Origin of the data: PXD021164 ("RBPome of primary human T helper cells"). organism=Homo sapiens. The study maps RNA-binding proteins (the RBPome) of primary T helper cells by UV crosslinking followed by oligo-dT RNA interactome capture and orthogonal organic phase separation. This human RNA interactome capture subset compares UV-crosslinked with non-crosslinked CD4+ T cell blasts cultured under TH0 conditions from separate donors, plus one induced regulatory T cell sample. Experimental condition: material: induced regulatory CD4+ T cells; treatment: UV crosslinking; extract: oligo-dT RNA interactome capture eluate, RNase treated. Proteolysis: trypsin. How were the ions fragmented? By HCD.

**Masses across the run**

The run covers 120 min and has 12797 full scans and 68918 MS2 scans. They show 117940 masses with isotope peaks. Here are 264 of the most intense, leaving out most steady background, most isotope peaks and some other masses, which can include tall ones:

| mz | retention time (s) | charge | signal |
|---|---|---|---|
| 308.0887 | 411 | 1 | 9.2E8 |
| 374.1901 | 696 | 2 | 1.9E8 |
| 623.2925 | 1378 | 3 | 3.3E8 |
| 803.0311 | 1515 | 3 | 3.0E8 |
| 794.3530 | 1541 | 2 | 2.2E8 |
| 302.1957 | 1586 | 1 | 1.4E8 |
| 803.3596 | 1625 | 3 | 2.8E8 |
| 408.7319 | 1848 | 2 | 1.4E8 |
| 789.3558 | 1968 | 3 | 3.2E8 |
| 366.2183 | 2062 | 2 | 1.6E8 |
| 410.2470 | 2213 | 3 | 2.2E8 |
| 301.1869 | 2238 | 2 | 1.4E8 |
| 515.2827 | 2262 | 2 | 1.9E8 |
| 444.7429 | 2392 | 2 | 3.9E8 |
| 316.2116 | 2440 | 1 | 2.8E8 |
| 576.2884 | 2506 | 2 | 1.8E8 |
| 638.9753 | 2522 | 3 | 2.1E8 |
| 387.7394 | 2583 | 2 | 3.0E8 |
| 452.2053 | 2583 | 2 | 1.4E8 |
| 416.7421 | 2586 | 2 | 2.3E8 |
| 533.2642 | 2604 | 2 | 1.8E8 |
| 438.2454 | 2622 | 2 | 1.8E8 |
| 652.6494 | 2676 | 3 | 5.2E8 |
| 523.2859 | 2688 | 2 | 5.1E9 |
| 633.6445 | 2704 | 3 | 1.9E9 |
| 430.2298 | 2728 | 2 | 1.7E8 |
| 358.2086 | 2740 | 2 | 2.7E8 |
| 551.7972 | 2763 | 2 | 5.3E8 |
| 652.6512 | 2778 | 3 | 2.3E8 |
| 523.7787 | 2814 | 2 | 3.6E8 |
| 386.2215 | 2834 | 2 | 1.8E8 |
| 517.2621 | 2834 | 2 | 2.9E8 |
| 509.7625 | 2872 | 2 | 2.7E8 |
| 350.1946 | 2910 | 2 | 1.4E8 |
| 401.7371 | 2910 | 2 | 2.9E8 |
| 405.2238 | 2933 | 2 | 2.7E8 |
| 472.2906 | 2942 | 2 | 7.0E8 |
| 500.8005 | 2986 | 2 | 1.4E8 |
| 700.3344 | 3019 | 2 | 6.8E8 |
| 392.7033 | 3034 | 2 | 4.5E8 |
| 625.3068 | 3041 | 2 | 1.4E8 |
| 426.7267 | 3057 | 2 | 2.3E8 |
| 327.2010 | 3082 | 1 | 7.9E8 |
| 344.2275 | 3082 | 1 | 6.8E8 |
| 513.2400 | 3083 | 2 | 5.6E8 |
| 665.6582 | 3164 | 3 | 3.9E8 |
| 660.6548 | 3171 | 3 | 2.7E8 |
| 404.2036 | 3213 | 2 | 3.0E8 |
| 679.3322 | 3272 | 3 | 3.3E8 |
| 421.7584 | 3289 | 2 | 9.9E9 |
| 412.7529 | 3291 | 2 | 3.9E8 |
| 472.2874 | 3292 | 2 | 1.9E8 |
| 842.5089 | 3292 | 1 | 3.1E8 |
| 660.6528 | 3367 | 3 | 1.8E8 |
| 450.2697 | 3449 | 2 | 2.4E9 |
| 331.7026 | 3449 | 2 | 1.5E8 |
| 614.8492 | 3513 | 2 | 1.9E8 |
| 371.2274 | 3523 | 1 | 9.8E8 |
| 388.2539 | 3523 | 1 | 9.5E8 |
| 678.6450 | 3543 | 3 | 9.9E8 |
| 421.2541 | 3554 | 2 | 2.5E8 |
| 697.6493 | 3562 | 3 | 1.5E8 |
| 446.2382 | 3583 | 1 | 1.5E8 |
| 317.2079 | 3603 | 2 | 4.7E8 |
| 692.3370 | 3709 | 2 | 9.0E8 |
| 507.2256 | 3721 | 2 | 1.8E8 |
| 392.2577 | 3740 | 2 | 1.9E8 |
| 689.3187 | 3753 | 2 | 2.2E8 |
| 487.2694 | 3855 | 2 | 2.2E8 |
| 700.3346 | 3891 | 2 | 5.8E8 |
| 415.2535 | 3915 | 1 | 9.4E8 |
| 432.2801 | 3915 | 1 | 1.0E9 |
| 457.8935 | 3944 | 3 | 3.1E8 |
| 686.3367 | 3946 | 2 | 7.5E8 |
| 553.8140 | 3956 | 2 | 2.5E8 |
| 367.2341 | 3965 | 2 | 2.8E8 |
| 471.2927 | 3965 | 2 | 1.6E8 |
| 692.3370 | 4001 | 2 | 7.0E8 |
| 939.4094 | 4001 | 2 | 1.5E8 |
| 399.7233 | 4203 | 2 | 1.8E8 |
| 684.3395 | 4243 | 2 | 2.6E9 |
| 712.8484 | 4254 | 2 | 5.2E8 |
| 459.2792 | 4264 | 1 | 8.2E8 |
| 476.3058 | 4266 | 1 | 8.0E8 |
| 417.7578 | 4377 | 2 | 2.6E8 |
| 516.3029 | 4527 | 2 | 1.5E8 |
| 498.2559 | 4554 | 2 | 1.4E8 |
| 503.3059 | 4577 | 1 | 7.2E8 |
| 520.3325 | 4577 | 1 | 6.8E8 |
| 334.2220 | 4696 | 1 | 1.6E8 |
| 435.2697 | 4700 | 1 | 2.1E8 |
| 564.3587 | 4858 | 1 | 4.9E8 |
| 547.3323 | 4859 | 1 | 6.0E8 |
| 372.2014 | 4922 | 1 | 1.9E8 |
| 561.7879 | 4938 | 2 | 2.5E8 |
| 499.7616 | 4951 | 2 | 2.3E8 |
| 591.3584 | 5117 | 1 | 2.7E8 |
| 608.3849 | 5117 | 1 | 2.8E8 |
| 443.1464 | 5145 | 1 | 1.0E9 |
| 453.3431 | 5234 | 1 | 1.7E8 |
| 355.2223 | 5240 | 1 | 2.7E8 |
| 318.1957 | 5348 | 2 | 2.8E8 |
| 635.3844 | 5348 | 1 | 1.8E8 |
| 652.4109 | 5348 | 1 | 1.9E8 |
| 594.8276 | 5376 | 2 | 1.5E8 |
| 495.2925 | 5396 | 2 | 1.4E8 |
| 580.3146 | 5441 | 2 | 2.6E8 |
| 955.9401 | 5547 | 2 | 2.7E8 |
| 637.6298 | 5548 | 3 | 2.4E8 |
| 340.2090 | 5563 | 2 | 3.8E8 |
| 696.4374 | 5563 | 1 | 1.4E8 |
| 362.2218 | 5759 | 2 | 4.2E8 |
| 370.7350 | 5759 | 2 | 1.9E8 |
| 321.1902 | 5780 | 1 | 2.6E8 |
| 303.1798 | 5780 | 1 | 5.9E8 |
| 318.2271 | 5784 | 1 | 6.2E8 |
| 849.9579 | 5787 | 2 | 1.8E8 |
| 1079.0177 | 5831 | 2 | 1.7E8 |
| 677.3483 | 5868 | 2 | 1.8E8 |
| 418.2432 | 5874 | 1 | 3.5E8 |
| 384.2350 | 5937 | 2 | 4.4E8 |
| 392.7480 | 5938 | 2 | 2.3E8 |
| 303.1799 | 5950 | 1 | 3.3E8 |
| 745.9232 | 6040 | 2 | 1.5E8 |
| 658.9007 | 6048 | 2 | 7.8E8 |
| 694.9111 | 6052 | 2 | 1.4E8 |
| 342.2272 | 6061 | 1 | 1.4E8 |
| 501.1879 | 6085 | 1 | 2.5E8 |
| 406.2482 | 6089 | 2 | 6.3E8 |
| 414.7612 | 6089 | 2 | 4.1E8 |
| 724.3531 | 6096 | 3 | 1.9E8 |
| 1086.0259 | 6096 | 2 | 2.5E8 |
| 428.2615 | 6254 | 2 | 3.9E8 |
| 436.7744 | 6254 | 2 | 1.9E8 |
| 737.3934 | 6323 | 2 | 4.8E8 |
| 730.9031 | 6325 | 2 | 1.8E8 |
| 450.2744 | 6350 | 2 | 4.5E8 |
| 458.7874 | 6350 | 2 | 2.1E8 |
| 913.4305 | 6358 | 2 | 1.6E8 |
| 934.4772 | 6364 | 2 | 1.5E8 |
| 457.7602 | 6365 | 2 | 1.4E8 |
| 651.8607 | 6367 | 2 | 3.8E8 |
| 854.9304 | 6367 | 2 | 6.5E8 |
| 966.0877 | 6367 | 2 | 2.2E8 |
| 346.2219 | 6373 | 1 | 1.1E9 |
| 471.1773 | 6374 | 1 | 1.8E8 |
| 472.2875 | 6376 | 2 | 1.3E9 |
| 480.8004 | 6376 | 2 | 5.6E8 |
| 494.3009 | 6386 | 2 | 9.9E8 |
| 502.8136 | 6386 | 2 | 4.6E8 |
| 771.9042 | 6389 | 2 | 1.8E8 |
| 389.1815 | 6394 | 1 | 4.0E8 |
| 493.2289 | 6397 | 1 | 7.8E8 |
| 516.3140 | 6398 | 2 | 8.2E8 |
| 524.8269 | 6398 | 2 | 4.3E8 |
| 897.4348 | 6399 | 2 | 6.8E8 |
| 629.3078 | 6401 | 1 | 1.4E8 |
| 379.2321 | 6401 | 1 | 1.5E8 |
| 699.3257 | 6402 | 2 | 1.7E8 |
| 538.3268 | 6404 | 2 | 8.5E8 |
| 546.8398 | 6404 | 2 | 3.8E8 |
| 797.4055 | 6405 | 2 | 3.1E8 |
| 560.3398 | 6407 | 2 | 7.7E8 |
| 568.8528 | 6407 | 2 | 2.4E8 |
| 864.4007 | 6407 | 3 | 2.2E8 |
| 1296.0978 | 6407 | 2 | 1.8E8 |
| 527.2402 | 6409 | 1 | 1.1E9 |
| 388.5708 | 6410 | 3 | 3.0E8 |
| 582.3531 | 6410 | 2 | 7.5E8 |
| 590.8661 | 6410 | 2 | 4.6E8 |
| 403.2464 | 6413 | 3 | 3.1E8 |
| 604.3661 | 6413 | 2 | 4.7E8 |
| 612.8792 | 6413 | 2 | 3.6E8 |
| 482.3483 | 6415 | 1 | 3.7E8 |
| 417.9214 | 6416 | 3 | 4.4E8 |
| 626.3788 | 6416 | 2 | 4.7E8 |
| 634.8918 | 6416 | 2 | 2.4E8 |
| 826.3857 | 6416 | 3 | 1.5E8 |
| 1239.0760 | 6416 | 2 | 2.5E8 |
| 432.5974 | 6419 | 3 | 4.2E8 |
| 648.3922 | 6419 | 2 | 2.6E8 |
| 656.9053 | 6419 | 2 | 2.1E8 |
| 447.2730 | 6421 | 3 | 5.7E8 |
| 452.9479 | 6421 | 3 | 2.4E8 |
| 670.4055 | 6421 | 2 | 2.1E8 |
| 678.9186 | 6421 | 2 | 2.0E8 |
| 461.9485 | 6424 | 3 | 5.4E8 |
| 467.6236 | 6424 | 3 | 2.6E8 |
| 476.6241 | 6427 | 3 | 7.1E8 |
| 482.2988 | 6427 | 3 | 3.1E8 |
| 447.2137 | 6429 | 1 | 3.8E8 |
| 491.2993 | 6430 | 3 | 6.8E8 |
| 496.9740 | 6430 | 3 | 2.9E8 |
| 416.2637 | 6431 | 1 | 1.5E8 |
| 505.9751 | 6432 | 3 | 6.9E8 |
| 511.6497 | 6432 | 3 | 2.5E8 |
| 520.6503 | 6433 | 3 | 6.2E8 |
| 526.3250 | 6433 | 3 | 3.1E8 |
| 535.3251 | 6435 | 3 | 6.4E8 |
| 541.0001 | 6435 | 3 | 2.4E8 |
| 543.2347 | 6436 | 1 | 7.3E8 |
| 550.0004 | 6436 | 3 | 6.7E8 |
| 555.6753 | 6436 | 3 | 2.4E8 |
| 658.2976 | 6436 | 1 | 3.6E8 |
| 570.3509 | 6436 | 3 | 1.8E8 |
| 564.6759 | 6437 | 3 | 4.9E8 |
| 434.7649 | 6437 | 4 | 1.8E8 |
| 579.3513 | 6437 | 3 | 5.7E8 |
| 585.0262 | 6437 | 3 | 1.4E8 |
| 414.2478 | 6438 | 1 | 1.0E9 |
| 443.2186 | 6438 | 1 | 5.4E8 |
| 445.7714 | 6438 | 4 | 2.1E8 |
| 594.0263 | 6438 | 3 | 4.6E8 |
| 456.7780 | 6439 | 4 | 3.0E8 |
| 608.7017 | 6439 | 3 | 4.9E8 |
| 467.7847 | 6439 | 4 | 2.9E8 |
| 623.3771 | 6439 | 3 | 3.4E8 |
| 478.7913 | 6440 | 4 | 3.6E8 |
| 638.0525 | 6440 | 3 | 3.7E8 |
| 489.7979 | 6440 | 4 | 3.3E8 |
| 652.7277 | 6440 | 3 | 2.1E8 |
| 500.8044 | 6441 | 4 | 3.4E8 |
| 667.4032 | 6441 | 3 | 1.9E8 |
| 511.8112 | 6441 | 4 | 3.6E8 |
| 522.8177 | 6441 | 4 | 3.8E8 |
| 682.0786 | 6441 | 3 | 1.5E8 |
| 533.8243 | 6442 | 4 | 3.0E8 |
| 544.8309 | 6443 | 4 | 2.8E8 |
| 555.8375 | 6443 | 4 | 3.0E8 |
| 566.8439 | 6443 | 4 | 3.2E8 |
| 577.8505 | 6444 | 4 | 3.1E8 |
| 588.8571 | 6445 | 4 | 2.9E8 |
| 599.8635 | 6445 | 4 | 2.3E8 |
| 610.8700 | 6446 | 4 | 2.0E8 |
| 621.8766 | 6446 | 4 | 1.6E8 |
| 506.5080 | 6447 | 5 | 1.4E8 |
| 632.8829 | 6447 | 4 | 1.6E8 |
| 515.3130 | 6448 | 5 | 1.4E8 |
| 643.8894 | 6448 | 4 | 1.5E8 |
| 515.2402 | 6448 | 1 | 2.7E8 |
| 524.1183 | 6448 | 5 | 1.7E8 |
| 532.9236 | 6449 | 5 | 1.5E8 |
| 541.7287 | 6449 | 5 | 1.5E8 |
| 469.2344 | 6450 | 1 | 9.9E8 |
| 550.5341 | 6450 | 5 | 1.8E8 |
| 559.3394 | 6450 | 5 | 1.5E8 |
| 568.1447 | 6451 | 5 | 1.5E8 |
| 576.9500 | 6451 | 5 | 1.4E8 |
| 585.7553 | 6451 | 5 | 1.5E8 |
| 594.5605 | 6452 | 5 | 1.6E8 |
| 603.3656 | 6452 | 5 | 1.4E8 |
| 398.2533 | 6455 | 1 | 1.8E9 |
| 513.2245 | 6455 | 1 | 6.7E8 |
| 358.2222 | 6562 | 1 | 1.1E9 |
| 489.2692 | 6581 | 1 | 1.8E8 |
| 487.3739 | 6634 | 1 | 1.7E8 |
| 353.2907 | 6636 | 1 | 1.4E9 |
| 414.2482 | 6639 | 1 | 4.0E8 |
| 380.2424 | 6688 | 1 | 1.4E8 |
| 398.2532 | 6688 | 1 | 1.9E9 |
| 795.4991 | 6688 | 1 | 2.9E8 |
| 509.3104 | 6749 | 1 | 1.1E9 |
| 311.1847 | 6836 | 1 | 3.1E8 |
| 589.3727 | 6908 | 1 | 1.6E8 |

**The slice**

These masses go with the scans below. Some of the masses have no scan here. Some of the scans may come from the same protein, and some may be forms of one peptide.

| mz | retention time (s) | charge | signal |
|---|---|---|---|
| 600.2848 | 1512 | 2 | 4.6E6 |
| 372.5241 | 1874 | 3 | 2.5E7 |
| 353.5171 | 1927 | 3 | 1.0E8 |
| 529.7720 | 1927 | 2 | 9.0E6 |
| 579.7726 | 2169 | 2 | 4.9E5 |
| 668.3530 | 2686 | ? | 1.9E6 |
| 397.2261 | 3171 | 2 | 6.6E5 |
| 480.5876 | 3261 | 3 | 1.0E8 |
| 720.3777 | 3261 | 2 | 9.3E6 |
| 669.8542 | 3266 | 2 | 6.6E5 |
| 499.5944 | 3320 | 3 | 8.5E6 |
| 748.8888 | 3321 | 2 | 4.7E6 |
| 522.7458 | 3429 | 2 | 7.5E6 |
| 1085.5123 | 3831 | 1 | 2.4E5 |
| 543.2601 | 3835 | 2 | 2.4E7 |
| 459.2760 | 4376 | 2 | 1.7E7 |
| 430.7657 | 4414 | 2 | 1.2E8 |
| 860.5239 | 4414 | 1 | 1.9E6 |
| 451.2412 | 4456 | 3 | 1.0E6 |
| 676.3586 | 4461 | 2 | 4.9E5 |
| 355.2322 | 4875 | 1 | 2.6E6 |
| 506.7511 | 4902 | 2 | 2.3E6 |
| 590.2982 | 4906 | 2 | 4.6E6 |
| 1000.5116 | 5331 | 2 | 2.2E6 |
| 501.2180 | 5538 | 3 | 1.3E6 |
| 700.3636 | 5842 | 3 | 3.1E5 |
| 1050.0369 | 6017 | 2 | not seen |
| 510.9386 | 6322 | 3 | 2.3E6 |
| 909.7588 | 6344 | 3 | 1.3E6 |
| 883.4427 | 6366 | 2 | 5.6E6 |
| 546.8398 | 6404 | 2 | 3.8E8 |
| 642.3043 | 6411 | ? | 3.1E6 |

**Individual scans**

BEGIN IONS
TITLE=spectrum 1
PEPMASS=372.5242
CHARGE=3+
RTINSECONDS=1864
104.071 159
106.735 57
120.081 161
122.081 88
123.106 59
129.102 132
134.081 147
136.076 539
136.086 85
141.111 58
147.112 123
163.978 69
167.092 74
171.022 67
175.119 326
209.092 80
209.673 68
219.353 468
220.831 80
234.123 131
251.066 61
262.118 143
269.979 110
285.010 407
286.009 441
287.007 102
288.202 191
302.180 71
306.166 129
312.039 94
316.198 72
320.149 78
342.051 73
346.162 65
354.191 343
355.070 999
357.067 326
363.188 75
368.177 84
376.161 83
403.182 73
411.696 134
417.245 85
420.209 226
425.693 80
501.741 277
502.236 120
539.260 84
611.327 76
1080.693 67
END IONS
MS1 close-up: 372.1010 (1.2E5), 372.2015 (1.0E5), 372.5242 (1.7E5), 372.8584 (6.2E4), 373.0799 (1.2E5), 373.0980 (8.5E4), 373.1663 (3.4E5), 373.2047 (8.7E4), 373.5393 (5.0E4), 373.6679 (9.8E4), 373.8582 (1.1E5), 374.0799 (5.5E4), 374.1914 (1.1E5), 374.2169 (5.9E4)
Peaks accounted for: y1 +R at 175.119, y2 +I at 288.202, y3 +E at 417.245, y4 +H[Carbamidomethyl] at 611.327, y4^2 at 306.166, y5^2 +N at 363.188, y6^2 +N at 420.209, y7^2 +Y at 501.741, y6-NH3^2 at 411.696, imm. Y at 136.076
Call: LYNNH[Carbamidomethyl]EIR
Certainty: 75%

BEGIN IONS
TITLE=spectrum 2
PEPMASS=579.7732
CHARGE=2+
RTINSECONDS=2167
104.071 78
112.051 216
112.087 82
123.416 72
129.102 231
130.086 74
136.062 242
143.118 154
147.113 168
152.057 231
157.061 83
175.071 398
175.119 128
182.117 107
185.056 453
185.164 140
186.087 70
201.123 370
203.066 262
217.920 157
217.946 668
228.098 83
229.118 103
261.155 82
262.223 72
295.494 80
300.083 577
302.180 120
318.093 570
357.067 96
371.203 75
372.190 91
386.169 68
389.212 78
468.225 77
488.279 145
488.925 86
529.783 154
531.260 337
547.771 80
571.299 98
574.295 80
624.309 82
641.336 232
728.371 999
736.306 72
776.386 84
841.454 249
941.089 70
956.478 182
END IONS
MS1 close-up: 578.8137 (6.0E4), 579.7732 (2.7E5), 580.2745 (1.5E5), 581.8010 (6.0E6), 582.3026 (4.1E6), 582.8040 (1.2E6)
Peaks accounted for: y1 +K at 147.113, y2 +N at 261.155, y3 +Q at 389.212, y4 +V at 488.279, y5 +H[Oxidation] at 641.336, y6 +S at 728.371, y7 +L at 841.454, y8 +D at 956.478, b2 +DS at 203.066, b3 +D at 318.093, y1-H2O at 129.102, y1-NH3 at 130.086, y3-H2O at 371.203, y3-NH3 at 372.190, y5-NH3 at 624.309, b2-H2O at 185.056, b3-H2O at 300.083, a2 at 175.071, LS internal at 201.123, DL internal at 229.118
Call: DSDLSH[Oxidation]VQNK
Certainty: 90%

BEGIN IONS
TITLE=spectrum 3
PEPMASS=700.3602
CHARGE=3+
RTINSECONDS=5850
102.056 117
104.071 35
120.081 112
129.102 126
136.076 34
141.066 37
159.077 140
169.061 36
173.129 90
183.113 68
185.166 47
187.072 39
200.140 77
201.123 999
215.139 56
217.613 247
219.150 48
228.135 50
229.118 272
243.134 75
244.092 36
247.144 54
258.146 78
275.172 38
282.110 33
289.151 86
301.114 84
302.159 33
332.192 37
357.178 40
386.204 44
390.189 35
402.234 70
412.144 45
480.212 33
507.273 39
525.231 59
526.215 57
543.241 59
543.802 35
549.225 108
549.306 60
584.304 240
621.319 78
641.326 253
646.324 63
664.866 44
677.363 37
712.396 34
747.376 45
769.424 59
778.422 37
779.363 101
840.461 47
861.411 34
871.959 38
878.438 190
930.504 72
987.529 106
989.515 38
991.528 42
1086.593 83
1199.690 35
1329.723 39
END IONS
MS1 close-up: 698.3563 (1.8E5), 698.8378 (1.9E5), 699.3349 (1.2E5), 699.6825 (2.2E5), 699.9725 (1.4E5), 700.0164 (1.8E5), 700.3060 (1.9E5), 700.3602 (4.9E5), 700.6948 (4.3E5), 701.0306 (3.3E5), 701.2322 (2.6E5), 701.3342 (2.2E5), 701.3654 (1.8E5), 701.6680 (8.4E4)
Peaks accounted for: y2 +QK at 275.172, y5 +PPD[Carbamidomethyl] at 641.326, y6 +K at 769.424, y7 +A at 840.461, y8 +F at 987.529, y9 +V at 1086.593, y9^2 at 543.802, y10 +I at 1199.690, y11^2 +E at 664.866, b2 +DL at 229.118, y1-H2O at 129.102, y2-NH3 at 258.146, y12-H2O^2 at 712.396, b5-H2O at 526.215, a2 at 201.123, EG-CO internal at 159.077, EG-H2O internal at 169.061, EG internal at 187.072, AK internal at 200.140, LE-CO internal at 215.139, VF-CO internal at 219.150, NI internal at 228.135, LE internal at 243.134, EN internal at 244.092, VF internal at 247.144, D[Carbamidomethyl]Q internal at 301.114, ENI internal at 357.178, imm. E at 102.056, imm. F at 120.081
Call: DLEGENIEIVFAKPPD[Carbamidomethyl]QK
Certainty: 60%
Runners-up: DLEGENIEIVFAK[Carbamidomethyl]PPDQK (prob. 15%)

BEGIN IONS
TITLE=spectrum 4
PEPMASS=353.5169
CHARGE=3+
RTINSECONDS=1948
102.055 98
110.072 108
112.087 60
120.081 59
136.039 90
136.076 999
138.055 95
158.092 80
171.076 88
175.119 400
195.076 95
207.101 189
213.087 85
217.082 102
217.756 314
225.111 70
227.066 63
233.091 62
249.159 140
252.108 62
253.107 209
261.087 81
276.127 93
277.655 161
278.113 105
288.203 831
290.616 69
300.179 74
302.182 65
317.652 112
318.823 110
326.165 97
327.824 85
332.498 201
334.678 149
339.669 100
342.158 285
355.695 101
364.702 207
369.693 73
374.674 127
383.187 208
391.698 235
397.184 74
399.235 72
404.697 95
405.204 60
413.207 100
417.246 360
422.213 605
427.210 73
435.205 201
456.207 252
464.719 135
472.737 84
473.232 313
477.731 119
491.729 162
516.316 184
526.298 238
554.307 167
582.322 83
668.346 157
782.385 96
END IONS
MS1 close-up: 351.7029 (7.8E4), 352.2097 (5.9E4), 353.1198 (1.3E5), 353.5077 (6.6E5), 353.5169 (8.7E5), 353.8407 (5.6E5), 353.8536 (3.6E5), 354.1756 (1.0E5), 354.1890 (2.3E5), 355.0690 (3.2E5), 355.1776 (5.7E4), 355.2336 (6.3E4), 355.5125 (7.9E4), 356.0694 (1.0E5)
Peaks accounted for: y1 +R at 175.119, y2 +I at 288.203, y3 +E at 417.246, y4 +H at 554.307, y4^2 at 277.655, y5 +N at 668.346, y5^2 at 334.678, y6 +N at 782.385, y6^2 at 391.698, y7^2 +Y at 473.232, y1-NH3 at 158.092, y3-H2O at 399.235, y5-NH3^2 at 326.165, y6-NH3^2 at 383.187, y7-NH3^2 at 464.719, a2 at 249.159, NH internal at 252.108, YN internal at 278.113, imm. E at 102.055, imm. H at 110.072, imm. R-NH3 at 112.087, imm. Y at 136.076
Call: LYNNHEIR
Certainty: 99%

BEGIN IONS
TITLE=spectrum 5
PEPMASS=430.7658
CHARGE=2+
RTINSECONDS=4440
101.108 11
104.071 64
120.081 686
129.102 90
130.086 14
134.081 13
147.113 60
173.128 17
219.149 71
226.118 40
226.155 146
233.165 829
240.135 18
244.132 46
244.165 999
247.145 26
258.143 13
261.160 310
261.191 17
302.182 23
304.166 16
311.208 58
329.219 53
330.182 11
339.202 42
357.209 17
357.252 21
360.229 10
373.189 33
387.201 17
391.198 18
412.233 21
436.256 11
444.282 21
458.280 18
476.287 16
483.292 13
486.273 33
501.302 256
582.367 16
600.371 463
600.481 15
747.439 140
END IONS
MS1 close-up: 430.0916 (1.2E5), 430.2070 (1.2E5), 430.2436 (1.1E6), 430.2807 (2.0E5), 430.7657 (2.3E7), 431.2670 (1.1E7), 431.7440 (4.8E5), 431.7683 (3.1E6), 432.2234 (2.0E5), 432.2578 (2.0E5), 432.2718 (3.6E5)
Peaks accounted for: y1 +K at 147.113, y2 +P at 244.165, y3 +I at 357.252, y4 +S at 444.282, y5 +G at 501.302, y6 +V at 600.371, y7 +F at 747.439, b2 +LF at 261.160, b3 +V at 360.229, y1-H2O at 129.102, y1-NH3 at 130.086, y2-H2O at 226.155, y5-H2O at 483.292, y6-H2O at 582.367, b5-H2O at 486.273, a2 at 233.165, FV-CO internal at 219.149, GSI-H2O internal at 240.135, FV internal at 247.145, GSI internal at 258.143, FVG internal at 304.166, FVGS internal at 391.198, imm. K at 101.108, imm. F at 120.081
Call: LFVGSIPK
Certainty: 99%

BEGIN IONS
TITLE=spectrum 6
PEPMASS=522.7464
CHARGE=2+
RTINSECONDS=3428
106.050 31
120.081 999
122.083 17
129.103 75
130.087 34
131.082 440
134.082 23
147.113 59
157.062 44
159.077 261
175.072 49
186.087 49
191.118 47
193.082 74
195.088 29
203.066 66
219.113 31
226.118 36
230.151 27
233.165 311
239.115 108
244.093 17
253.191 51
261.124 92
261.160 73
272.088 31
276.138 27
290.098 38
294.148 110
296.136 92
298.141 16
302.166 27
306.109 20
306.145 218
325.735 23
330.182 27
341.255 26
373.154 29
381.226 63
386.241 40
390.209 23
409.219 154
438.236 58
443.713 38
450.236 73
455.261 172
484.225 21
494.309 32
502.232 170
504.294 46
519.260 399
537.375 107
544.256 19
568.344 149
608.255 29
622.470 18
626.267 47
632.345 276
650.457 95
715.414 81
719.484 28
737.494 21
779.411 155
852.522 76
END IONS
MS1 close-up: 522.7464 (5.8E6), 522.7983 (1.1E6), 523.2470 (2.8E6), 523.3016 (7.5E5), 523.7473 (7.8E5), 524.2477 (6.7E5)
Peaks accounted for: y1 +K at 147.113, y5 at 626.267, y7^2 +FL at 443.713, b2 +SA at 159.077, b3 +F at 306.145, y1-H2O at 129.103, y1-NH3 at 130.087, a2 at 131.082, imm. F at 120.081
Call: SAFLC[Carbamidomethyl]GVM[Dioxidation]K
Certainty: 60%

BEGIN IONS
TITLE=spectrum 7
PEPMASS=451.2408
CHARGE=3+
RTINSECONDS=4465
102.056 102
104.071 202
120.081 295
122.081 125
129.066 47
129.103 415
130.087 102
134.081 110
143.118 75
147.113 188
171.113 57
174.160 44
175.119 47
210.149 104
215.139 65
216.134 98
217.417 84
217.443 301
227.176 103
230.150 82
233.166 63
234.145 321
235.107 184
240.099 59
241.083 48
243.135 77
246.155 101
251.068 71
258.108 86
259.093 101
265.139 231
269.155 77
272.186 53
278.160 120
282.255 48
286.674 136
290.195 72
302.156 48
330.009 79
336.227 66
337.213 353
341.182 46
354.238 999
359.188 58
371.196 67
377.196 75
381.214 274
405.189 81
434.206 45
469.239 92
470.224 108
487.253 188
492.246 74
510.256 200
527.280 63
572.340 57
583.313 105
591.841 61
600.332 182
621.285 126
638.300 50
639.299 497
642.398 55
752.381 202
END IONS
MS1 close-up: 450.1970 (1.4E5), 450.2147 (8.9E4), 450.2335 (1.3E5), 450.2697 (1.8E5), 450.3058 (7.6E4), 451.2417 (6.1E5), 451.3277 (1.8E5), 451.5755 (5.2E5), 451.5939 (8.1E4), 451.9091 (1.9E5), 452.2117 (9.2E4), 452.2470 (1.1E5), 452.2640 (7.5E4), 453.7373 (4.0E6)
Peaks accounted for: y1 +K at 147.113, y2 +S at 234.145, y3 +F at 381.214, y4 +E at 510.256, y5 +E at 639.299, y6 +L at 752.381, b2 +TK at 230.150, b3 +E at 359.188, b4 +Q at 487.253, b5 +I at 600.332, y1-H2O at 129.103, y1-NH3 at 130.087, y2-H2O at 216.134, y4-H2O at 492.246, y5-H2O at 621.285, b3-H2O at 341.182, b4-H2O at 469.239, b4-NH3 at 470.224, b5-NH3 at 583.313, a5 at 572.340, EQI internal at 371.196, imm. E at 102.056, imm. F at 120.081
Call: TKEQILEEFSK
Certainty: 99%

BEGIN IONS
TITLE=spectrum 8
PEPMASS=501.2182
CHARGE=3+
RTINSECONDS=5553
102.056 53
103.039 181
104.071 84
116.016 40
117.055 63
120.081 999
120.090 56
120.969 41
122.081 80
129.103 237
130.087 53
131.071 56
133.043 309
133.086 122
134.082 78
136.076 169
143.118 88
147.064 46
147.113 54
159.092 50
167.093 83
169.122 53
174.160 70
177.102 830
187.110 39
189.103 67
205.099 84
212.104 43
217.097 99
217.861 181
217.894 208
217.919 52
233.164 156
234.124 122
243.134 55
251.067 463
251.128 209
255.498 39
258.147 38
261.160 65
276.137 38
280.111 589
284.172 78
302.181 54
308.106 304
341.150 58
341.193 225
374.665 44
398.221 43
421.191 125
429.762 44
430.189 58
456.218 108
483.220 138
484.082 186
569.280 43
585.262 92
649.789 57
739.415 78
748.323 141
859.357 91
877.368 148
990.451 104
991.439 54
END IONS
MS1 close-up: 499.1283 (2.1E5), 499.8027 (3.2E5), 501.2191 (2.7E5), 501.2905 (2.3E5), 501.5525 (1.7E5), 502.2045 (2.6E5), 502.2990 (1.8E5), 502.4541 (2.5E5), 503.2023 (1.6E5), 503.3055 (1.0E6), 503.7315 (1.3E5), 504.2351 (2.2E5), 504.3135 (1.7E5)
Peaks accounted for: y1 +K at 147.113, y2 +H[Carbamidomethyl] at 341.193, y3 +D at 456.218, y4 +E at 585.262, y5 +Y at 748.323, y5^2 at 374.665, y6 +E at 877.368, y7 +L at 990.451, b2 +GF at 205.099, y1-H2O at 129.103, y1-NH3 at 130.087, y6-H2O at 859.357, y6-H2O^2 at 430.189, a2 at 177.102, C[Carbamidomethyl]FL internal at 421.191, imm. E at 102.056, imm. F at 120.081, imm. C(cam) at 133.043, imm. Y at 136.076
Call: GFC[Carbamidomethyl]FLEYEDH[Carbamidomethyl]K
Certainty: 70%

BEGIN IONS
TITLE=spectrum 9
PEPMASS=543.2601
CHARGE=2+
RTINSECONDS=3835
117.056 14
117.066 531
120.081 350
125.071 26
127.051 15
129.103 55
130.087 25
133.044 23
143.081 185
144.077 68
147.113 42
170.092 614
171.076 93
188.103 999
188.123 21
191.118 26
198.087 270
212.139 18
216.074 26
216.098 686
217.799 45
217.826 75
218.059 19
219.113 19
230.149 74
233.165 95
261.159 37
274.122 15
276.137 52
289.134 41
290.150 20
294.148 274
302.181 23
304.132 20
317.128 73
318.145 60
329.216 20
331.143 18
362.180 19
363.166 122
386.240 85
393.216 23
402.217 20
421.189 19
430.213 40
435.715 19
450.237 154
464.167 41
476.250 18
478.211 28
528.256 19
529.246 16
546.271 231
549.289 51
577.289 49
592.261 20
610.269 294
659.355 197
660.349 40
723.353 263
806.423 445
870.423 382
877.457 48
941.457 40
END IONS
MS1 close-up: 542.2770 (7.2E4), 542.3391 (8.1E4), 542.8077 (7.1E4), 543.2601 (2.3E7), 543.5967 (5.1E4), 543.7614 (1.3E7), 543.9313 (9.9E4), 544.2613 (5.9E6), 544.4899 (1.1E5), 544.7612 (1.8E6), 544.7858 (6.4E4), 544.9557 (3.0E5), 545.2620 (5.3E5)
Peaks accounted for: y1 +K at 147.113, y2 +M[Oxidation] at 294.148, y3 +V at 393.216, y4 +G at 450.237, y5 +C[Carbamidomethyl] at 610.269, y6 +L at 723.353, y6^2 at 362.180, y7 +F at 870.423, y7^2 at 435.715, y8 +A at 941.457, b2 +[Carbamidomethyl]-SA at 216.098, b3 +F at 363.166, b4 +L at 476.250, y1-H2O at 129.103, y1-NH3 at 130.087, y2-CH4SO at 230.149, y2-H2O at 276.137, y3-CH4SO at 329.216, y4-CH4SO at 386.240, y5-CH4SO at 546.271, y6-CH4SO at 659.355, y7-CH4SO at 806.423, y8-CH4SO at 877.457, b2-H2O at 198.087, a1 at 117.066, a2 at 188.103, AF-CO internal at 191.118, C[Carbamidomethyl]G internal at 218.059, AF internal at 219.113, FL-CO internal at 233.165, FL internal at 261.159, LC[Carbamidomethyl] internal at 274.122, GVM[Oxidation] internal at 304.132, C[Carbamidomethyl]GV internal at 317.128, LC[Carbamidomethyl]G internal at 331.143, FLC[Carbamidomethyl] internal at 421.189, LC[Carbamidomethyl]GV internal at 430.213, FLC[Carbamidomethyl]G internal at 478.211, imm. F at 120.081, imm. C(cam) at 133.044
Call: [Carbamidomethyl]-SAFLC[Carbamidomethyl]GVM[Oxidation]K
Certainty: 85%

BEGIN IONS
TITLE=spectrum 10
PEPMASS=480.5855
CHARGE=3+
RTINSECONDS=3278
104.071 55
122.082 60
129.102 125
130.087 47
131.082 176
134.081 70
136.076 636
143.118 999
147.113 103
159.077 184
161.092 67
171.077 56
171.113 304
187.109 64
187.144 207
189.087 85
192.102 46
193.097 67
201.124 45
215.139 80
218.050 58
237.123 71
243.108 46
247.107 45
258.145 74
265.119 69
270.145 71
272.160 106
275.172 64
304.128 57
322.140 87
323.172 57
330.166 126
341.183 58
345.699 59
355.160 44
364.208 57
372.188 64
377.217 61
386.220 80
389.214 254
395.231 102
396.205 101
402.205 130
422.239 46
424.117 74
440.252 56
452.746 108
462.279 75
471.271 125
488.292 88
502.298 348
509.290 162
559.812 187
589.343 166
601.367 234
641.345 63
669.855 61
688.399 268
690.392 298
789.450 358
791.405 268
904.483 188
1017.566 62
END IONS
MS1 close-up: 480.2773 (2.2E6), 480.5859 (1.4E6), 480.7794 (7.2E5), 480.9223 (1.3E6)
Peaks accounted for: y1 +K at 147.113, y4 +GQR at 488.292, y5 +T at 589.343, y6 +T at 690.392, y6^2 at 345.699, y7^2 +V at 395.231, y8 +D at 904.483, y8^2 at 452.746, y9 +L at 1017.566, y9^2 at 509.290, y10^2 +T at 559.812, y11^2 +Y at 641.345, y12^2 +G at 669.855, b2 +TG at 159.077, b3 +Y at 322.140, y1-H2O at 129.102, y1-NH3 at 130.087, y4-NH3 at 471.271, b3-H2O at 304.128, a2 at 131.082, TLD internal at 330.166, imm. Y at 136.076
Call: TGYTLDVTTGQRK
Certainty: 98%

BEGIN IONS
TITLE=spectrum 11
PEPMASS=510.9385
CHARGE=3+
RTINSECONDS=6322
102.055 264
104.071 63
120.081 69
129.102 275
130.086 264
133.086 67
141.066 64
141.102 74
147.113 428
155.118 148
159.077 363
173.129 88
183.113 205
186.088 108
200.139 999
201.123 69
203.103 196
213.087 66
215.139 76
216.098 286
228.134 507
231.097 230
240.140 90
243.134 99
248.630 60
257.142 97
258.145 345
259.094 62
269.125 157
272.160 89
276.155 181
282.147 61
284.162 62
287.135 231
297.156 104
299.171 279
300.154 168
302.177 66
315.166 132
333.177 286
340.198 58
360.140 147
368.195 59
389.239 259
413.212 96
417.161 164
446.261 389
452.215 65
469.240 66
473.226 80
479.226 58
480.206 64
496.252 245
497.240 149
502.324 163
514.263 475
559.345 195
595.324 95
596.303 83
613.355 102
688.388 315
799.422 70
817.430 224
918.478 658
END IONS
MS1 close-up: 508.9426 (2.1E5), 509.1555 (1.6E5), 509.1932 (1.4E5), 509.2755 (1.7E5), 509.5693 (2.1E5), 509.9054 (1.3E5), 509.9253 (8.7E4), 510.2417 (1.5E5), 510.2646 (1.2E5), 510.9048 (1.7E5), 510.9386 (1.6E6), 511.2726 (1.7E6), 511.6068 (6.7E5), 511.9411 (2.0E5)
Peaks accounted for: y1 +K at 147.113, y2 +E[Carbamidomethyl] at 333.177, y3 +L at 446.261, y4 +I at 559.345, y5 +E at 688.388, y6 +E at 817.430, y7 +T at 918.478, b2 +NL at 228.134, b3 +A at 299.171, b4 +N at 413.212, b5 +T at 514.263, y1-H2O at 129.102, y1-NH3 at 130.086, y2-H2O at 315.166, y6-H2O at 799.422, b3-NH3 at 282.147, b5-H2O at 496.252, b5-NH3 at 497.240, b6-H2O at 595.324, b6-NH3 at 596.303, a2 at 200.139, TV-CO internal at 173.129, TV-H2O internal at 183.113, AN internal at 186.088, TV internal at 201.123, TE-CO internal at 203.103, TE-H2O internal at 213.087, EI-CO internal at 215.139, NT internal at 216.098, TE internal at 231.097, EI internal at 243.134, EE internal at 259.094, ANT-H2O internal at 269.125, LE[Carbamidomethyl]-CO internal at 272.160, ANT internal at 287.135, LE[Carbamidomethyl] internal at 300.154, TEE internal at 360.140, TEEI internal at 473.226, imm. E at 102.055
Call: NLANTVTEEILE[Carbamidomethyl]K
Certainty: 45%
Runners-up: NLANTVTEE[Carbamidomethyl]ILEK (prob. 25%); NLANTVTE[Carbamidomethyl]EILEK (prob. 5%)

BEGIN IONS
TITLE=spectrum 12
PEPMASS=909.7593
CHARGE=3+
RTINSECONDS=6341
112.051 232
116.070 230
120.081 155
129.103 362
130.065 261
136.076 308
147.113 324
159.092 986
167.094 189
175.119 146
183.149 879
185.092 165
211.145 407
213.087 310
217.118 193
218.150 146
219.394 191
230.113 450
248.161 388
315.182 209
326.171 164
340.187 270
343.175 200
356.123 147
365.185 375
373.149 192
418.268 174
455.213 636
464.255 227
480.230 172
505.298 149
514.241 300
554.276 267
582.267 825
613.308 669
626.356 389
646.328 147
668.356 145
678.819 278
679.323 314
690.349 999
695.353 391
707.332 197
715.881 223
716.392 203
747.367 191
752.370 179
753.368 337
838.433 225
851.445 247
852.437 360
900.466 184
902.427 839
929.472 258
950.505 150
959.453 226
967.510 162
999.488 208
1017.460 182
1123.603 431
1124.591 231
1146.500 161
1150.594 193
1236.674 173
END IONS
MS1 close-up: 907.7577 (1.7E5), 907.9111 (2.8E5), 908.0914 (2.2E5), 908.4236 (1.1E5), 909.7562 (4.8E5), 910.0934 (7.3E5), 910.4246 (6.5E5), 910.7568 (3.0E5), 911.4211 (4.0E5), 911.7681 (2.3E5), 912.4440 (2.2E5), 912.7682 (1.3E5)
Peaks accounted for: y1 +K at 147.113, y2 +A at 218.150, y3 +M[Oxidation] at 365.185, y4 +V at 464.255, y6 +PE at 690.349, y8 +PD at 902.427, y9 +D at 1017.460, y10 +E at 1146.500, y12^2 +PI at 678.819, b2 +[Carbamidomethyl]-VW at 343.175, b4 +GN at 514.241, b5 +V at 613.308, b9 at 999.488, y8-CH4SO at 838.433, b7-H2O at 753.368, b8-H2O at 852.437, a1 at 129.103, a2 at 315.182, DPI internal at 326.171, PIE internal at 340.187, WAD internal at 373.149, DPIE internal at 455.213, imm. W at 159.092, y12^2 M+1 at 679.323
Call: [Carbamidomethyl]-VWGNVGTVEWADPIEDPDPEVM[Oxidation]AK
Certainty: 65%

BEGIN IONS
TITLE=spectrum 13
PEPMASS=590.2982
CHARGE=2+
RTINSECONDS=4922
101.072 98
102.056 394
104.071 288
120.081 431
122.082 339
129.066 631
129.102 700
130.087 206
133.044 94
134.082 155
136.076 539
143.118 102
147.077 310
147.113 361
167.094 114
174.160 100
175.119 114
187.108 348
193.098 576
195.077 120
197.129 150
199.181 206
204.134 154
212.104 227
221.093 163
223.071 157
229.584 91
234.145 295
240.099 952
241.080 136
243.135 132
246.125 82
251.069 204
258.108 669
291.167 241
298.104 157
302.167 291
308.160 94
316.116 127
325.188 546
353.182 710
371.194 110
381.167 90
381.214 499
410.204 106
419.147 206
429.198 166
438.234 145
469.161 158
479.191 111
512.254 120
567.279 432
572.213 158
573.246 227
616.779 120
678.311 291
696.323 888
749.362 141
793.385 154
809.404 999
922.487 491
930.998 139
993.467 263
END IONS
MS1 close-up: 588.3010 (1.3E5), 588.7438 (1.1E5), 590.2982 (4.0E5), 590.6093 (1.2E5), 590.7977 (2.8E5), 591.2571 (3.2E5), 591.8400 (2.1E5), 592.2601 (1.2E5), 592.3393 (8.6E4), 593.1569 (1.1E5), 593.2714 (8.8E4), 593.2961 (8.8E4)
Relative to scan 7, the neutral mass is about 172.12 Da lighter. Recurring here: scan 7's y1, y2 and y3.
Peaks accounted for: y1 +K at 147.113, y2 +S at 234.145, y3 +F at 381.214, y4 +E[Carbamidomethyl] at 567.279, y5 +E at 696.323, y6 +L at 809.404, y7 +I at 922.487, b2 +EQ at 258.108, b3 +I at 371.194, y1-H2O at 129.102, y1-NH3 at 130.087, y5-H2O at 678.311, b2-H2O at 240.099, b2-NH3 at 241.080, b3-H2O at 353.182, a1 at 102.056, LE internal at 243.135, EE[Carbamidomethyl]-H2O internal at 298.104, EE[Carbamidomethyl] internal at 316.116, LEE[Carbamidomethyl] internal at 429.198, imm. Q at 101.072, imm. F at 120.081
Call: EQILEE[Carbamidomethyl]FSK
Certainty: 70%

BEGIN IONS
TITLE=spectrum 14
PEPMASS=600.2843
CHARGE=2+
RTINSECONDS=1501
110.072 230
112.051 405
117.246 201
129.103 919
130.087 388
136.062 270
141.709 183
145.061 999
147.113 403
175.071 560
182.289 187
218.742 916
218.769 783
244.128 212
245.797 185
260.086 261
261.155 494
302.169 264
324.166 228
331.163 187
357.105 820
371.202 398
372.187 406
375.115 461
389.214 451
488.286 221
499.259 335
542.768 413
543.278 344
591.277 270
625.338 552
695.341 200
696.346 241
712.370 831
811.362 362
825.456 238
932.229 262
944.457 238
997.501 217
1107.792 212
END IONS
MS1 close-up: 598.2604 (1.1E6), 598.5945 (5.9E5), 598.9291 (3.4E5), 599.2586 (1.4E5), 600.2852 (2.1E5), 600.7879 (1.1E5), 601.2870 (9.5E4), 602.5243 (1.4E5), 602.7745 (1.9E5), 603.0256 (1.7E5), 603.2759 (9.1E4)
Against scan 2, this peptide measures about 41.02 Da heavier. Recurring here: that scan's y1, y2, y3 and y4. Moved by the same mass: scan 2's y8 to 997.501.
Peaks accounted for: y1 +K at 147.113, y2 +N at 261.155, y3 +Q at 389.214, y4 +V at 488.286, y5 +H at 625.338, y6 +S at 712.370, y7 +L at 825.456, y8 +D[Carbamidomethyl] at 997.501, y8^2 at 499.259, y9^2 +S at 542.768, b3 +DSD[Carbamidomethyl] at 375.115, b7 at 811.362, y1-H2O at 129.103, y1-NH3 at 130.087, y2-NH3 at 244.128, y3-H2O at 371.202, y3-NH3 at 372.187, y6-NH3 at 695.341, b3-H2O at 357.105, a2 at 175.071, precursor-H2O^2 at 591.277, SD[Carbamidomethyl] internal at 260.086, SHV internal at 324.166, imm. H at 110.072
Call: DSD[Carbamidomethyl]LSHVQNK
Certainty: 70%

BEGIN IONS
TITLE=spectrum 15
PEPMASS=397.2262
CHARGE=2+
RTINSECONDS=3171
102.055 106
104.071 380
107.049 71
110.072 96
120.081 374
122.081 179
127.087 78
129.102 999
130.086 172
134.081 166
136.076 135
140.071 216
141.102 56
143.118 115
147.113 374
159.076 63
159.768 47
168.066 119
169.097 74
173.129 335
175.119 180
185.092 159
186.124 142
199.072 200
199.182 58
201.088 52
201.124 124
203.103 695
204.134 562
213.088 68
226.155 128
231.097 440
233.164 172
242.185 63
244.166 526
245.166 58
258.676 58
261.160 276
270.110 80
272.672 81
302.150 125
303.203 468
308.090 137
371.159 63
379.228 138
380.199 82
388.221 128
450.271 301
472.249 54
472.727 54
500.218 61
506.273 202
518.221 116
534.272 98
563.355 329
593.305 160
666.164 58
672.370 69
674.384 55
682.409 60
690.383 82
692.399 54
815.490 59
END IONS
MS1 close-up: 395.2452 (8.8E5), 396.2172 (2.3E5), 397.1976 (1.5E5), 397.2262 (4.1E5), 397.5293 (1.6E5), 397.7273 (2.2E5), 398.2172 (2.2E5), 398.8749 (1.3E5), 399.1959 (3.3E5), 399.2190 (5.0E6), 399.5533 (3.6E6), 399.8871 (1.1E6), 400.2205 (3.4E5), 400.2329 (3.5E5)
Peaks accounted for: y1 +K at 147.113, y2 +G at 204.134, y3 +V at 303.203, y4 +F at 450.271, y5 +I at 563.355, y6 +E at 692.399, b2 +TE at 231.097, y1-H2O at 129.102, y1-NH3 at 130.086, y2-H2O at 186.124, y6-H2O at 674.384, b2-H2O at 213.088, a2 at 203.103, precursor-H2O^2 at 388.221, imm. E at 102.055, imm. F at 120.081
Call: TEIFVGK
Certainty: 99%

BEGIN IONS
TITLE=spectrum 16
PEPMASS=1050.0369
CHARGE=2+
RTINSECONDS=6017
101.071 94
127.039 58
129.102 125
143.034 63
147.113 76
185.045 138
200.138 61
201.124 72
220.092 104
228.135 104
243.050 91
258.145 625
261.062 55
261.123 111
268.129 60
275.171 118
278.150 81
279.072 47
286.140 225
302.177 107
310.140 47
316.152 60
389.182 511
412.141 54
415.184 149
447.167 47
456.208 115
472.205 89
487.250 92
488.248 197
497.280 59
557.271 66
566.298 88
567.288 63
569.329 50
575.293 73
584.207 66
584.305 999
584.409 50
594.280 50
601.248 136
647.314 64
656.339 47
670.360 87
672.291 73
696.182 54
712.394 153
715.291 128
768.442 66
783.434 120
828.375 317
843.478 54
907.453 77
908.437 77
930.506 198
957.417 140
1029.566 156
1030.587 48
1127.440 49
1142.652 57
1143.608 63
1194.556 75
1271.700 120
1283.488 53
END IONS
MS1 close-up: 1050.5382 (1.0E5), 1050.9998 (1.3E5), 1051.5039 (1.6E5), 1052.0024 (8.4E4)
Peaks accounted for: y1 +K at 147.113, y2 +Q at 275.171, y4 +PD at 487.250, y5 +P at 584.305, y6 +K at 712.394, y7 +A at 783.434, y8 +F at 930.506, y9 +V at 1029.566, y10 +I at 1142.652, y11 +E at 1271.700, b2 +[Carbamidomethyl]-DL at 286.140, b3 +E at 415.184, b4 +G at 472.205, b5 +E at 601.248, b6 +N at 715.291, b7 +I at 828.375, b8 +E at 957.417, y1-H2O at 129.102, y5-H2O at 566.298, b2-H2O at 268.129, a2 at 258.145, AK internal at 200.138, NI internal at 228.135, PPD internal at 310.140, imm. Q at 101.071
Call: [Carbamidomethyl]-DLEGENIEIVFAKPPDQK
Certainty: 70%

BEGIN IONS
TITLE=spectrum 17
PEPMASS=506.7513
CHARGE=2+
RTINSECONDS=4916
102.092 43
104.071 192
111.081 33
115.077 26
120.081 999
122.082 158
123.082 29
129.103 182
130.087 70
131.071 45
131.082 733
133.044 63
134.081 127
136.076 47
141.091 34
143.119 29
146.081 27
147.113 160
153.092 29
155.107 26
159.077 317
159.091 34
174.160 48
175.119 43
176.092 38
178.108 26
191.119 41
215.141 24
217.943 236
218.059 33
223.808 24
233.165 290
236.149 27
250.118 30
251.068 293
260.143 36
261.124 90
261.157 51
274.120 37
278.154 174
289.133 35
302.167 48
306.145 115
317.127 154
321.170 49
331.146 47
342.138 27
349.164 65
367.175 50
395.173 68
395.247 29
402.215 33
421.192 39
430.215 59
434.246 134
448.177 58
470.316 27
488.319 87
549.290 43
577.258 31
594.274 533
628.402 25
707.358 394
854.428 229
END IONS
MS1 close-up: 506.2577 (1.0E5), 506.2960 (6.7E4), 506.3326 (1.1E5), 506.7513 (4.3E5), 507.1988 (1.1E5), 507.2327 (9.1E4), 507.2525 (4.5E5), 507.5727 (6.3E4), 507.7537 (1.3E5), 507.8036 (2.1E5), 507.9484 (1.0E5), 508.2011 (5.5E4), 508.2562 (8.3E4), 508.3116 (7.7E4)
Peaks accounted for: y1 +K at 147.113, y2 +M at 278.154, y4 +GV at 434.246, y5 +C[Carbamidomethyl] at 594.274, y6 +L at 707.358, y7 +F at 854.428, b2 +SA at 159.077, b3 +F at 306.145, y1-H2O at 129.103, y1-NH3 at 130.087, y2-H2O at 260.143, y2-NH3 at 261.124, a2 at 131.082, C[Carbamidomethyl]G internal at 218.059, LC[Carbamidomethyl] internal at 274.120, C[Carbamidomethyl]GV internal at 317.127, LC[Carbamidomethyl]G internal at 331.146, FLC[Carbamidomethyl] internal at 421.192, LC[Carbamidomethyl]GV internal at 430.215, imm. F at 120.081, imm. C(cam) at 133.044
Call: SAFLC[Carbamidomethyl]GVMK
Certainty: 99%

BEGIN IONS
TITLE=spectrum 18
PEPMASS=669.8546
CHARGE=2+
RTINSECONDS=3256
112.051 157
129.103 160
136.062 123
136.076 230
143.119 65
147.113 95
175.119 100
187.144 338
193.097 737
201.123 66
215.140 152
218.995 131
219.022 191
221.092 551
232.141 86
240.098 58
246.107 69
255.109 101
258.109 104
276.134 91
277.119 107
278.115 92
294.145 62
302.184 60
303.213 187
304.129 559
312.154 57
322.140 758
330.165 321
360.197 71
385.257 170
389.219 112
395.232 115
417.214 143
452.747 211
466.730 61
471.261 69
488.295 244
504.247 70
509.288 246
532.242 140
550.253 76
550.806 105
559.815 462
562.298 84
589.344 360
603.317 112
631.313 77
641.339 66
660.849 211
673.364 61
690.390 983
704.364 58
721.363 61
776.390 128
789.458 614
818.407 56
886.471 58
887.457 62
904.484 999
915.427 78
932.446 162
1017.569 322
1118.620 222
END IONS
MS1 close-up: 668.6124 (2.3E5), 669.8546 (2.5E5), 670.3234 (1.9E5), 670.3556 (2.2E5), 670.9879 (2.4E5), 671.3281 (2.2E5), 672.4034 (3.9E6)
Against scan 10, the neutral mass is about 101.04 Da lighter. The peaks in common include scan 10's y6, y7^2, y8, y8^2, y9, y9^2, y10^2 and y11^2.
Peaks accounted for: y1 +K at 147.113, y2 +R at 303.213, y4 +GQ at 488.295, y5 +T at 589.344, y6 +T at 690.390, y7 +V at 789.458, y7^2 at 395.232, y8 +D at 904.484, y8^2 at 452.747, y9 +L at 1017.569, y9^2 at 509.288, y10 +T at 1118.620, y10^2 at 559.815, y11^2 +Y at 641.339, b2 +GY at 221.092, b3 +T at 322.140, b5 +LD at 550.253, y1-H2O at 129.103, y6-NH3 at 673.364, y8-H2O at 886.471, y8-NH3 at 887.457, y10-H2O^2 at 550.806, b3-H2O at 304.129, b4-H2O at 417.214, b5-H2O at 532.242, b6-H2O at 631.313, a2 at 193.097, a3 at 294.145, precursor-H2O^2 at 660.849, TL-CO internal at 187.144, VT internal at 201.123, TL internal at 215.140, TLD-H2O internal at 312.154, TLD internal at 330.165, imm. Y at 136.076
Call: GYTLDVTTGQRK
Certainty: 99%

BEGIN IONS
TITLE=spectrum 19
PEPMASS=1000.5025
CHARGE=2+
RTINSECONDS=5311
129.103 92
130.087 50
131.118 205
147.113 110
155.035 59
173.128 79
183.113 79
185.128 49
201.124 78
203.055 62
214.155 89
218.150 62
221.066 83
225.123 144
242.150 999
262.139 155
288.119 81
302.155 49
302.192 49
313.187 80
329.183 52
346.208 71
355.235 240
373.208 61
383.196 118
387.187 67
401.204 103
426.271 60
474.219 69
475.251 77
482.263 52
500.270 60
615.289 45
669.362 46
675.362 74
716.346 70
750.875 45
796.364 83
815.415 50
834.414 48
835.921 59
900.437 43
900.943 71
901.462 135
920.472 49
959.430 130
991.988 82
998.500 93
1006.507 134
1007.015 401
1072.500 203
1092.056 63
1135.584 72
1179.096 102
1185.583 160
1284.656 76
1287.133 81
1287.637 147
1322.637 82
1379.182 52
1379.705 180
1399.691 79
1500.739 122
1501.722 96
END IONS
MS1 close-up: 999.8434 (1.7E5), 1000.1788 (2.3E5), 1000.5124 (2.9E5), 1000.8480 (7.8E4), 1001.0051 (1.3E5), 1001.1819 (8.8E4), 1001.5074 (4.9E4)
Peaks accounted for: y1 +K at 147.113, y2 +D at 262.139, y4 +PD at 474.219, y6 +H[Carbamidomethyl]Q at 796.364, y7 +Y at 959.430, y8 +L at 1072.500, y9 +I at 1185.583, y10 +V at 1284.656, y11 +D at 1399.691, y12 +T at 1500.739, y12^2 at 750.875, y14^2 +GL at 835.921, y15^2 +E at 900.437, b2 +VT at 201.124, b4 +EG at 387.187, b5 +L at 500.270, b7 +TD at 716.346, b8 +V at 815.415, y1-H2O at 129.103, y1-NH3 at 130.087, b2-H2O at 183.113, b5-H2O at 482.263, a2 at 173.128, precursor-NH3^2 at 991.988, TEG internal at 288.119, TEGL internal at 401.204, y15^2 M+1 at 900.943
Call: VTEGLTDVILYH[Carbamidomethyl]QPDDK
Certainty: 70%

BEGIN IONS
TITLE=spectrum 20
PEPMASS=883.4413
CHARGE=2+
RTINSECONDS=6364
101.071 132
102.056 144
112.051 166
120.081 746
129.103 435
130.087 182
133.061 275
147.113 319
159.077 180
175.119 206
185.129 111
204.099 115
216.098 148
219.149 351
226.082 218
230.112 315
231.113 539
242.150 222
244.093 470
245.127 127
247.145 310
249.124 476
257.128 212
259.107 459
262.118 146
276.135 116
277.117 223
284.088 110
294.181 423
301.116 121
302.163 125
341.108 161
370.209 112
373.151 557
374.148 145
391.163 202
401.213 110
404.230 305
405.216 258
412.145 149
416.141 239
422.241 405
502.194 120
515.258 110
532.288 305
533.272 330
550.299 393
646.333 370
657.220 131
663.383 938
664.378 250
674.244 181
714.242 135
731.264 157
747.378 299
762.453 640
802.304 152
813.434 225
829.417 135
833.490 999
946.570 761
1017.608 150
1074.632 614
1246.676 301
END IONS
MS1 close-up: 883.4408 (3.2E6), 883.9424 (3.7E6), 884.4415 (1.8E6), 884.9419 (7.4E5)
Peaks accounted for: y1 +K at 147.113, y2 +F at 294.181, y3 +Q at 422.241, y4 +Q at 550.299, y5 +L at 663.383, y6 +V at 762.453, y7 +A at 833.490, y8 +L at 946.570, y9 +A at 1017.608, y10 +G at 1074.632, y11 +D[Carbamidomethyl] at 1246.676, b2 +EF at 277.117, b3 +N at 391.163, y1-H2O at 129.103, y1-NH3 at 130.087, y3-H2O at 404.230, y3-NH3 at 405.216, y4-H2O at 532.288, y4-NH3 at 533.272, b2-H2O at 259.107, b3-H2O at 373.151, b4-H2O at 502.194, b5-H2O at 674.244, b6-H2O at 731.264, b7-H2O at 802.304, a1 at 102.056, a2 at 249.124, AL internal at 185.129, NE-CO internal at 216.098, NE-H2O internal at 226.082, LQ internal at 242.150, NE internal at 244.093, FN internal at 262.118, QF internal at 276.135, D[Carbamidomethyl]GA internal at 301.116, LQQ internal at 370.209, NED[Carbamidomethyl] internal at 416.141, imm. Q at 101.071, imm. F at 120.081
Call: EFNED[Carbamidomethyl]GALAVLQQFK
Certainty: 75%

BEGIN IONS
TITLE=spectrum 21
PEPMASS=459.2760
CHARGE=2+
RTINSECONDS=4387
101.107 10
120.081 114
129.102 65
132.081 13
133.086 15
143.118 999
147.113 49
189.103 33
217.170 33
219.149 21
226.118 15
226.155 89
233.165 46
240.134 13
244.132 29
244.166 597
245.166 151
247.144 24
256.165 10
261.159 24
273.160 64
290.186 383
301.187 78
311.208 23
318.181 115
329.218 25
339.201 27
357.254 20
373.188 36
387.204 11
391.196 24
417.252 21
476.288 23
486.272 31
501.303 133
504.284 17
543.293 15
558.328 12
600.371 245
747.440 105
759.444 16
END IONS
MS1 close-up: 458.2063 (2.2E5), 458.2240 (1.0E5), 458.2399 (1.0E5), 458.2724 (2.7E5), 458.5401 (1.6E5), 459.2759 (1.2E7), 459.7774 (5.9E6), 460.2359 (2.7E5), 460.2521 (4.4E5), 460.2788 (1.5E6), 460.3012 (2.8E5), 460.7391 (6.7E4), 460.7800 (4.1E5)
Against scan 5, this peptide measures about 57.02 Da heavier. Recurring here: scan 5's y1, y2, y5, y6 and y7. Shifted by that mass: scan 5's b2 to 318.181, b3 to 417.252.
Peaks accounted for: y1 +K at 147.113, y2 +P at 244.166, y5 +GSI at 501.303, y6 +V at 600.371, y7 +F at 747.440, b2 +[Carbamidomethyl]-LF at 318.181, b3 +V at 417.252, y1-H2O at 129.102, y2-H2O at 226.155, b5-H2O at 543.293, a1 at 143.118, a2 at 290.186, FV-CO internal at 219.149, VGS-H2O internal at 226.118, VGS internal at 244.132, FV internal at 247.144, FVGS internal at 391.196, imm. K at 101.107, imm. F at 120.081
Call: [Carbamidomethyl]-LFVGSIPK
Certainty: 75%

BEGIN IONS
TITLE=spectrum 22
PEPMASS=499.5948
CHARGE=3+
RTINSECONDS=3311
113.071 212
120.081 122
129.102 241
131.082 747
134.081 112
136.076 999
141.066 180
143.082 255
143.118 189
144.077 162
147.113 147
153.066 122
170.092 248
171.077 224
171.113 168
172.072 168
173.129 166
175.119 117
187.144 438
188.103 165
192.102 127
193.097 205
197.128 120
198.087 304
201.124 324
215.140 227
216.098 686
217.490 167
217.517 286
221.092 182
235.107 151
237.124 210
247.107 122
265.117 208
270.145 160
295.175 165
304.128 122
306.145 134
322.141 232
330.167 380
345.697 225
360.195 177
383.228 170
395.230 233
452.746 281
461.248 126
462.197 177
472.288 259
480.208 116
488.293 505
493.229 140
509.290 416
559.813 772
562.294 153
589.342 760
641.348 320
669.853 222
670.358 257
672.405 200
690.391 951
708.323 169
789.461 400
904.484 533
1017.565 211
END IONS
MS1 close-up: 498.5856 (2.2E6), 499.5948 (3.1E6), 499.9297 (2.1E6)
Relative to scan 10, this peptide measures about 57.03 Da heavier. Recurring here: that scan's y7^2, y8, y8^2, y9, y9^2, y10^2, y11^2 and y12^2. Moved by the same mass: scan 10's b2 to 216.098.
Peaks accounted for: y1 +K at 147.113, y4 +GQR at 488.293, y5 +T at 589.342, y5^2 at 295.175, y6 +T at 690.391, y6^2 at 345.697, y7 +V at 789.461, y7^2 at 395.230, y8 +D at 904.484, y8^2 at 452.746, y9 +L at 1017.565, y9^2 at 509.290, y10^2 +T at 559.813, y11^2 +Y at 641.348, y12^2 +G at 669.853, b2 +[Carbamidomethyl]-TG at 216.098, b4 +YT at 480.208, b6 +LD at 708.323, y1-H2O at 129.102, b2-H2O at 198.087, b4-H2O at 462.197, a1 at 131.082, a2 at 188.103, VT-CO internal at 173.129, TL-CO internal at 187.144, GY-CO internal at 193.097, TL-H2O internal at 197.128, VT internal at 201.124, TL internal at 215.140, GY internal at 221.092, YT-CO internal at 237.124, YT-H2O internal at 247.107, YT internal at 265.117, GYT-H2O internal at 304.128, GYT internal at 322.141, TLD internal at 330.167, YTLD internal at 493.229, imm. Y at 136.076, y12^2 M+1 at 670.358
Call: [Carbamidomethyl]-TGYTLDVTTGQRK
Certainty: 85%

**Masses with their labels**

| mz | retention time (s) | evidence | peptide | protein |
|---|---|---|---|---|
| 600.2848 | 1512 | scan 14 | DSD[Carbamidomethyl]LSHVQNK (uncertain) | SYNCRIP, if the peptide is right |
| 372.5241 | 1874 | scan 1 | LYNNH[Carbamidomethyl]EIR (uncertain) | SYNCRIP, if the peptide is right |
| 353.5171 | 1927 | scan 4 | LYNNHEIR | SYNCRIP |
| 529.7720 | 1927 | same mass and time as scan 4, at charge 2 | LYNNHEIR | SYNCRIP |
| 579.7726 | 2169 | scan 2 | DSDLSH[Oxidation]VQNK | SYNCRIP |
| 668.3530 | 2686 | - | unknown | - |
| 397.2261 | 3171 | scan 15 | TEIFVGK | SYNCRIP |
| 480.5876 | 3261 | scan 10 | TGYTLDVTTGQRK | SYNCRIP (or a close relative) |
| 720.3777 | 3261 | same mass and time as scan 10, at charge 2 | TGYTLDVTTGQRK | SYNCRIP (or a close relative) |
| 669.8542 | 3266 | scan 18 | GYTLDVTTGQRK | SYNCRIP (or a close relative) |
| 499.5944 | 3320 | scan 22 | [Carbamidomethyl]-TGYTLDVTTGQRK | SYNCRIP (or a close relative) |
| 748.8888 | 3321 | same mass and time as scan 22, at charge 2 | [Carbamidomethyl]-TGYTLDVTTGQRK | SYNCRIP (or a close relative) |
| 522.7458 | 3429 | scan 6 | SAFLC[Carbamidomethyl]GVM[Dioxidation]K (uncertain) | SYNCRIP (or a close relative), if the peptide is right |
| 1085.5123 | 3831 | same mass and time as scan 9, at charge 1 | [Carbamidomethyl]-SAFLC[Carbamidomethyl]GVM[Oxidation]K | SYNCRIP (or a close relative) |
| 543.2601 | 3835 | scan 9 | [Carbamidomethyl]-SAFLC[Carbamidomethyl]GVM[Oxidation]K | SYNCRIP (or a close relative) |
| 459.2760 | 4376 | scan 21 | [Carbamidomethyl]-LFVGSIPK (uncertain) | SYNCRIP (or a close relative), if the peptide is right |
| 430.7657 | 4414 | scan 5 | LFVGSIPK | SYNCRIP (or a close relative) |
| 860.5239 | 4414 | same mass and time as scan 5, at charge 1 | LFVGSIPK | SYNCRIP (or a close relative) |
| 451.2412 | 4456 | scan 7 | TKEQILEEFSK | SYNCRIP |
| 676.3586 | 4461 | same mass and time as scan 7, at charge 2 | TKEQILEEFSK | SYNCRIP |
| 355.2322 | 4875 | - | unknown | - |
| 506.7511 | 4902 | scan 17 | SAFLC[Carbamidomethyl]GVMK | SYNCRIP (or a close relative) |
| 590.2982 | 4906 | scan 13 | EQILEE[Carbamidomethyl]FSK (uncertain) | SYNCRIP, if the peptide is right |
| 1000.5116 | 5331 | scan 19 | VTEGLTDVILYH[Carbamidomethyl]QPDDK (uncertain) | SYNCRIP, if the peptide is right |
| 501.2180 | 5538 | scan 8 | GFC[Carbamidomethyl]FLEYEDH[Carbamidomethyl]K (uncertain) | SYNCRIP (or a close relative), if the peptide is right |
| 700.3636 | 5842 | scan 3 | DLEGENIEIVFAKPPD[Carbamidomethyl]QK (uncertain) | SYNCRIP, if the peptide is right |
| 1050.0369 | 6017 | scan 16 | [Carbamidomethyl]-DLEGENIEIVFAKPPDQK (uncertain) | SYNCRIP, if the peptide is right |
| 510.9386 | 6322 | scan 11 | NLANTVTEEILE[Carbamidomethyl]K (only a guess) | SYNCRIP, if the peptide is right |
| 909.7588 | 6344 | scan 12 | [Carbamidomethyl]-VWGNVGTVEWADPIEDPDPEVM[Oxidation]AK (uncertain) | SYNCRIP, if the peptide is right |
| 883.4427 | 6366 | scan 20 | EFNED[Carbamidomethyl]GALAVLQQFK (uncertain) | SYNCRIP, if the peptide is right |
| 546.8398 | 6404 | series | likely an ethoxylated polymer, in a series 44.026 Da apart in neutral mass | - |
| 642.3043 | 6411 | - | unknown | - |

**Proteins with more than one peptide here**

- Scans 2, 4, 5, 7, 9, 10, 15, 17, 18 and 22: 8 peptides of Heterogeneous nuclear ribonucleoprotein Q (SYNCRIP, O60506). These scans cover residues 82-100, 131-143, 162-168, 222-229, 245-252 and 255-265 of its 623 residues. 4 of the peptides could also come from a close relative. Scans 1, 3, 6, 8, 11, 12, 13, 14, 16, 19, 20 and 21 may belong here too.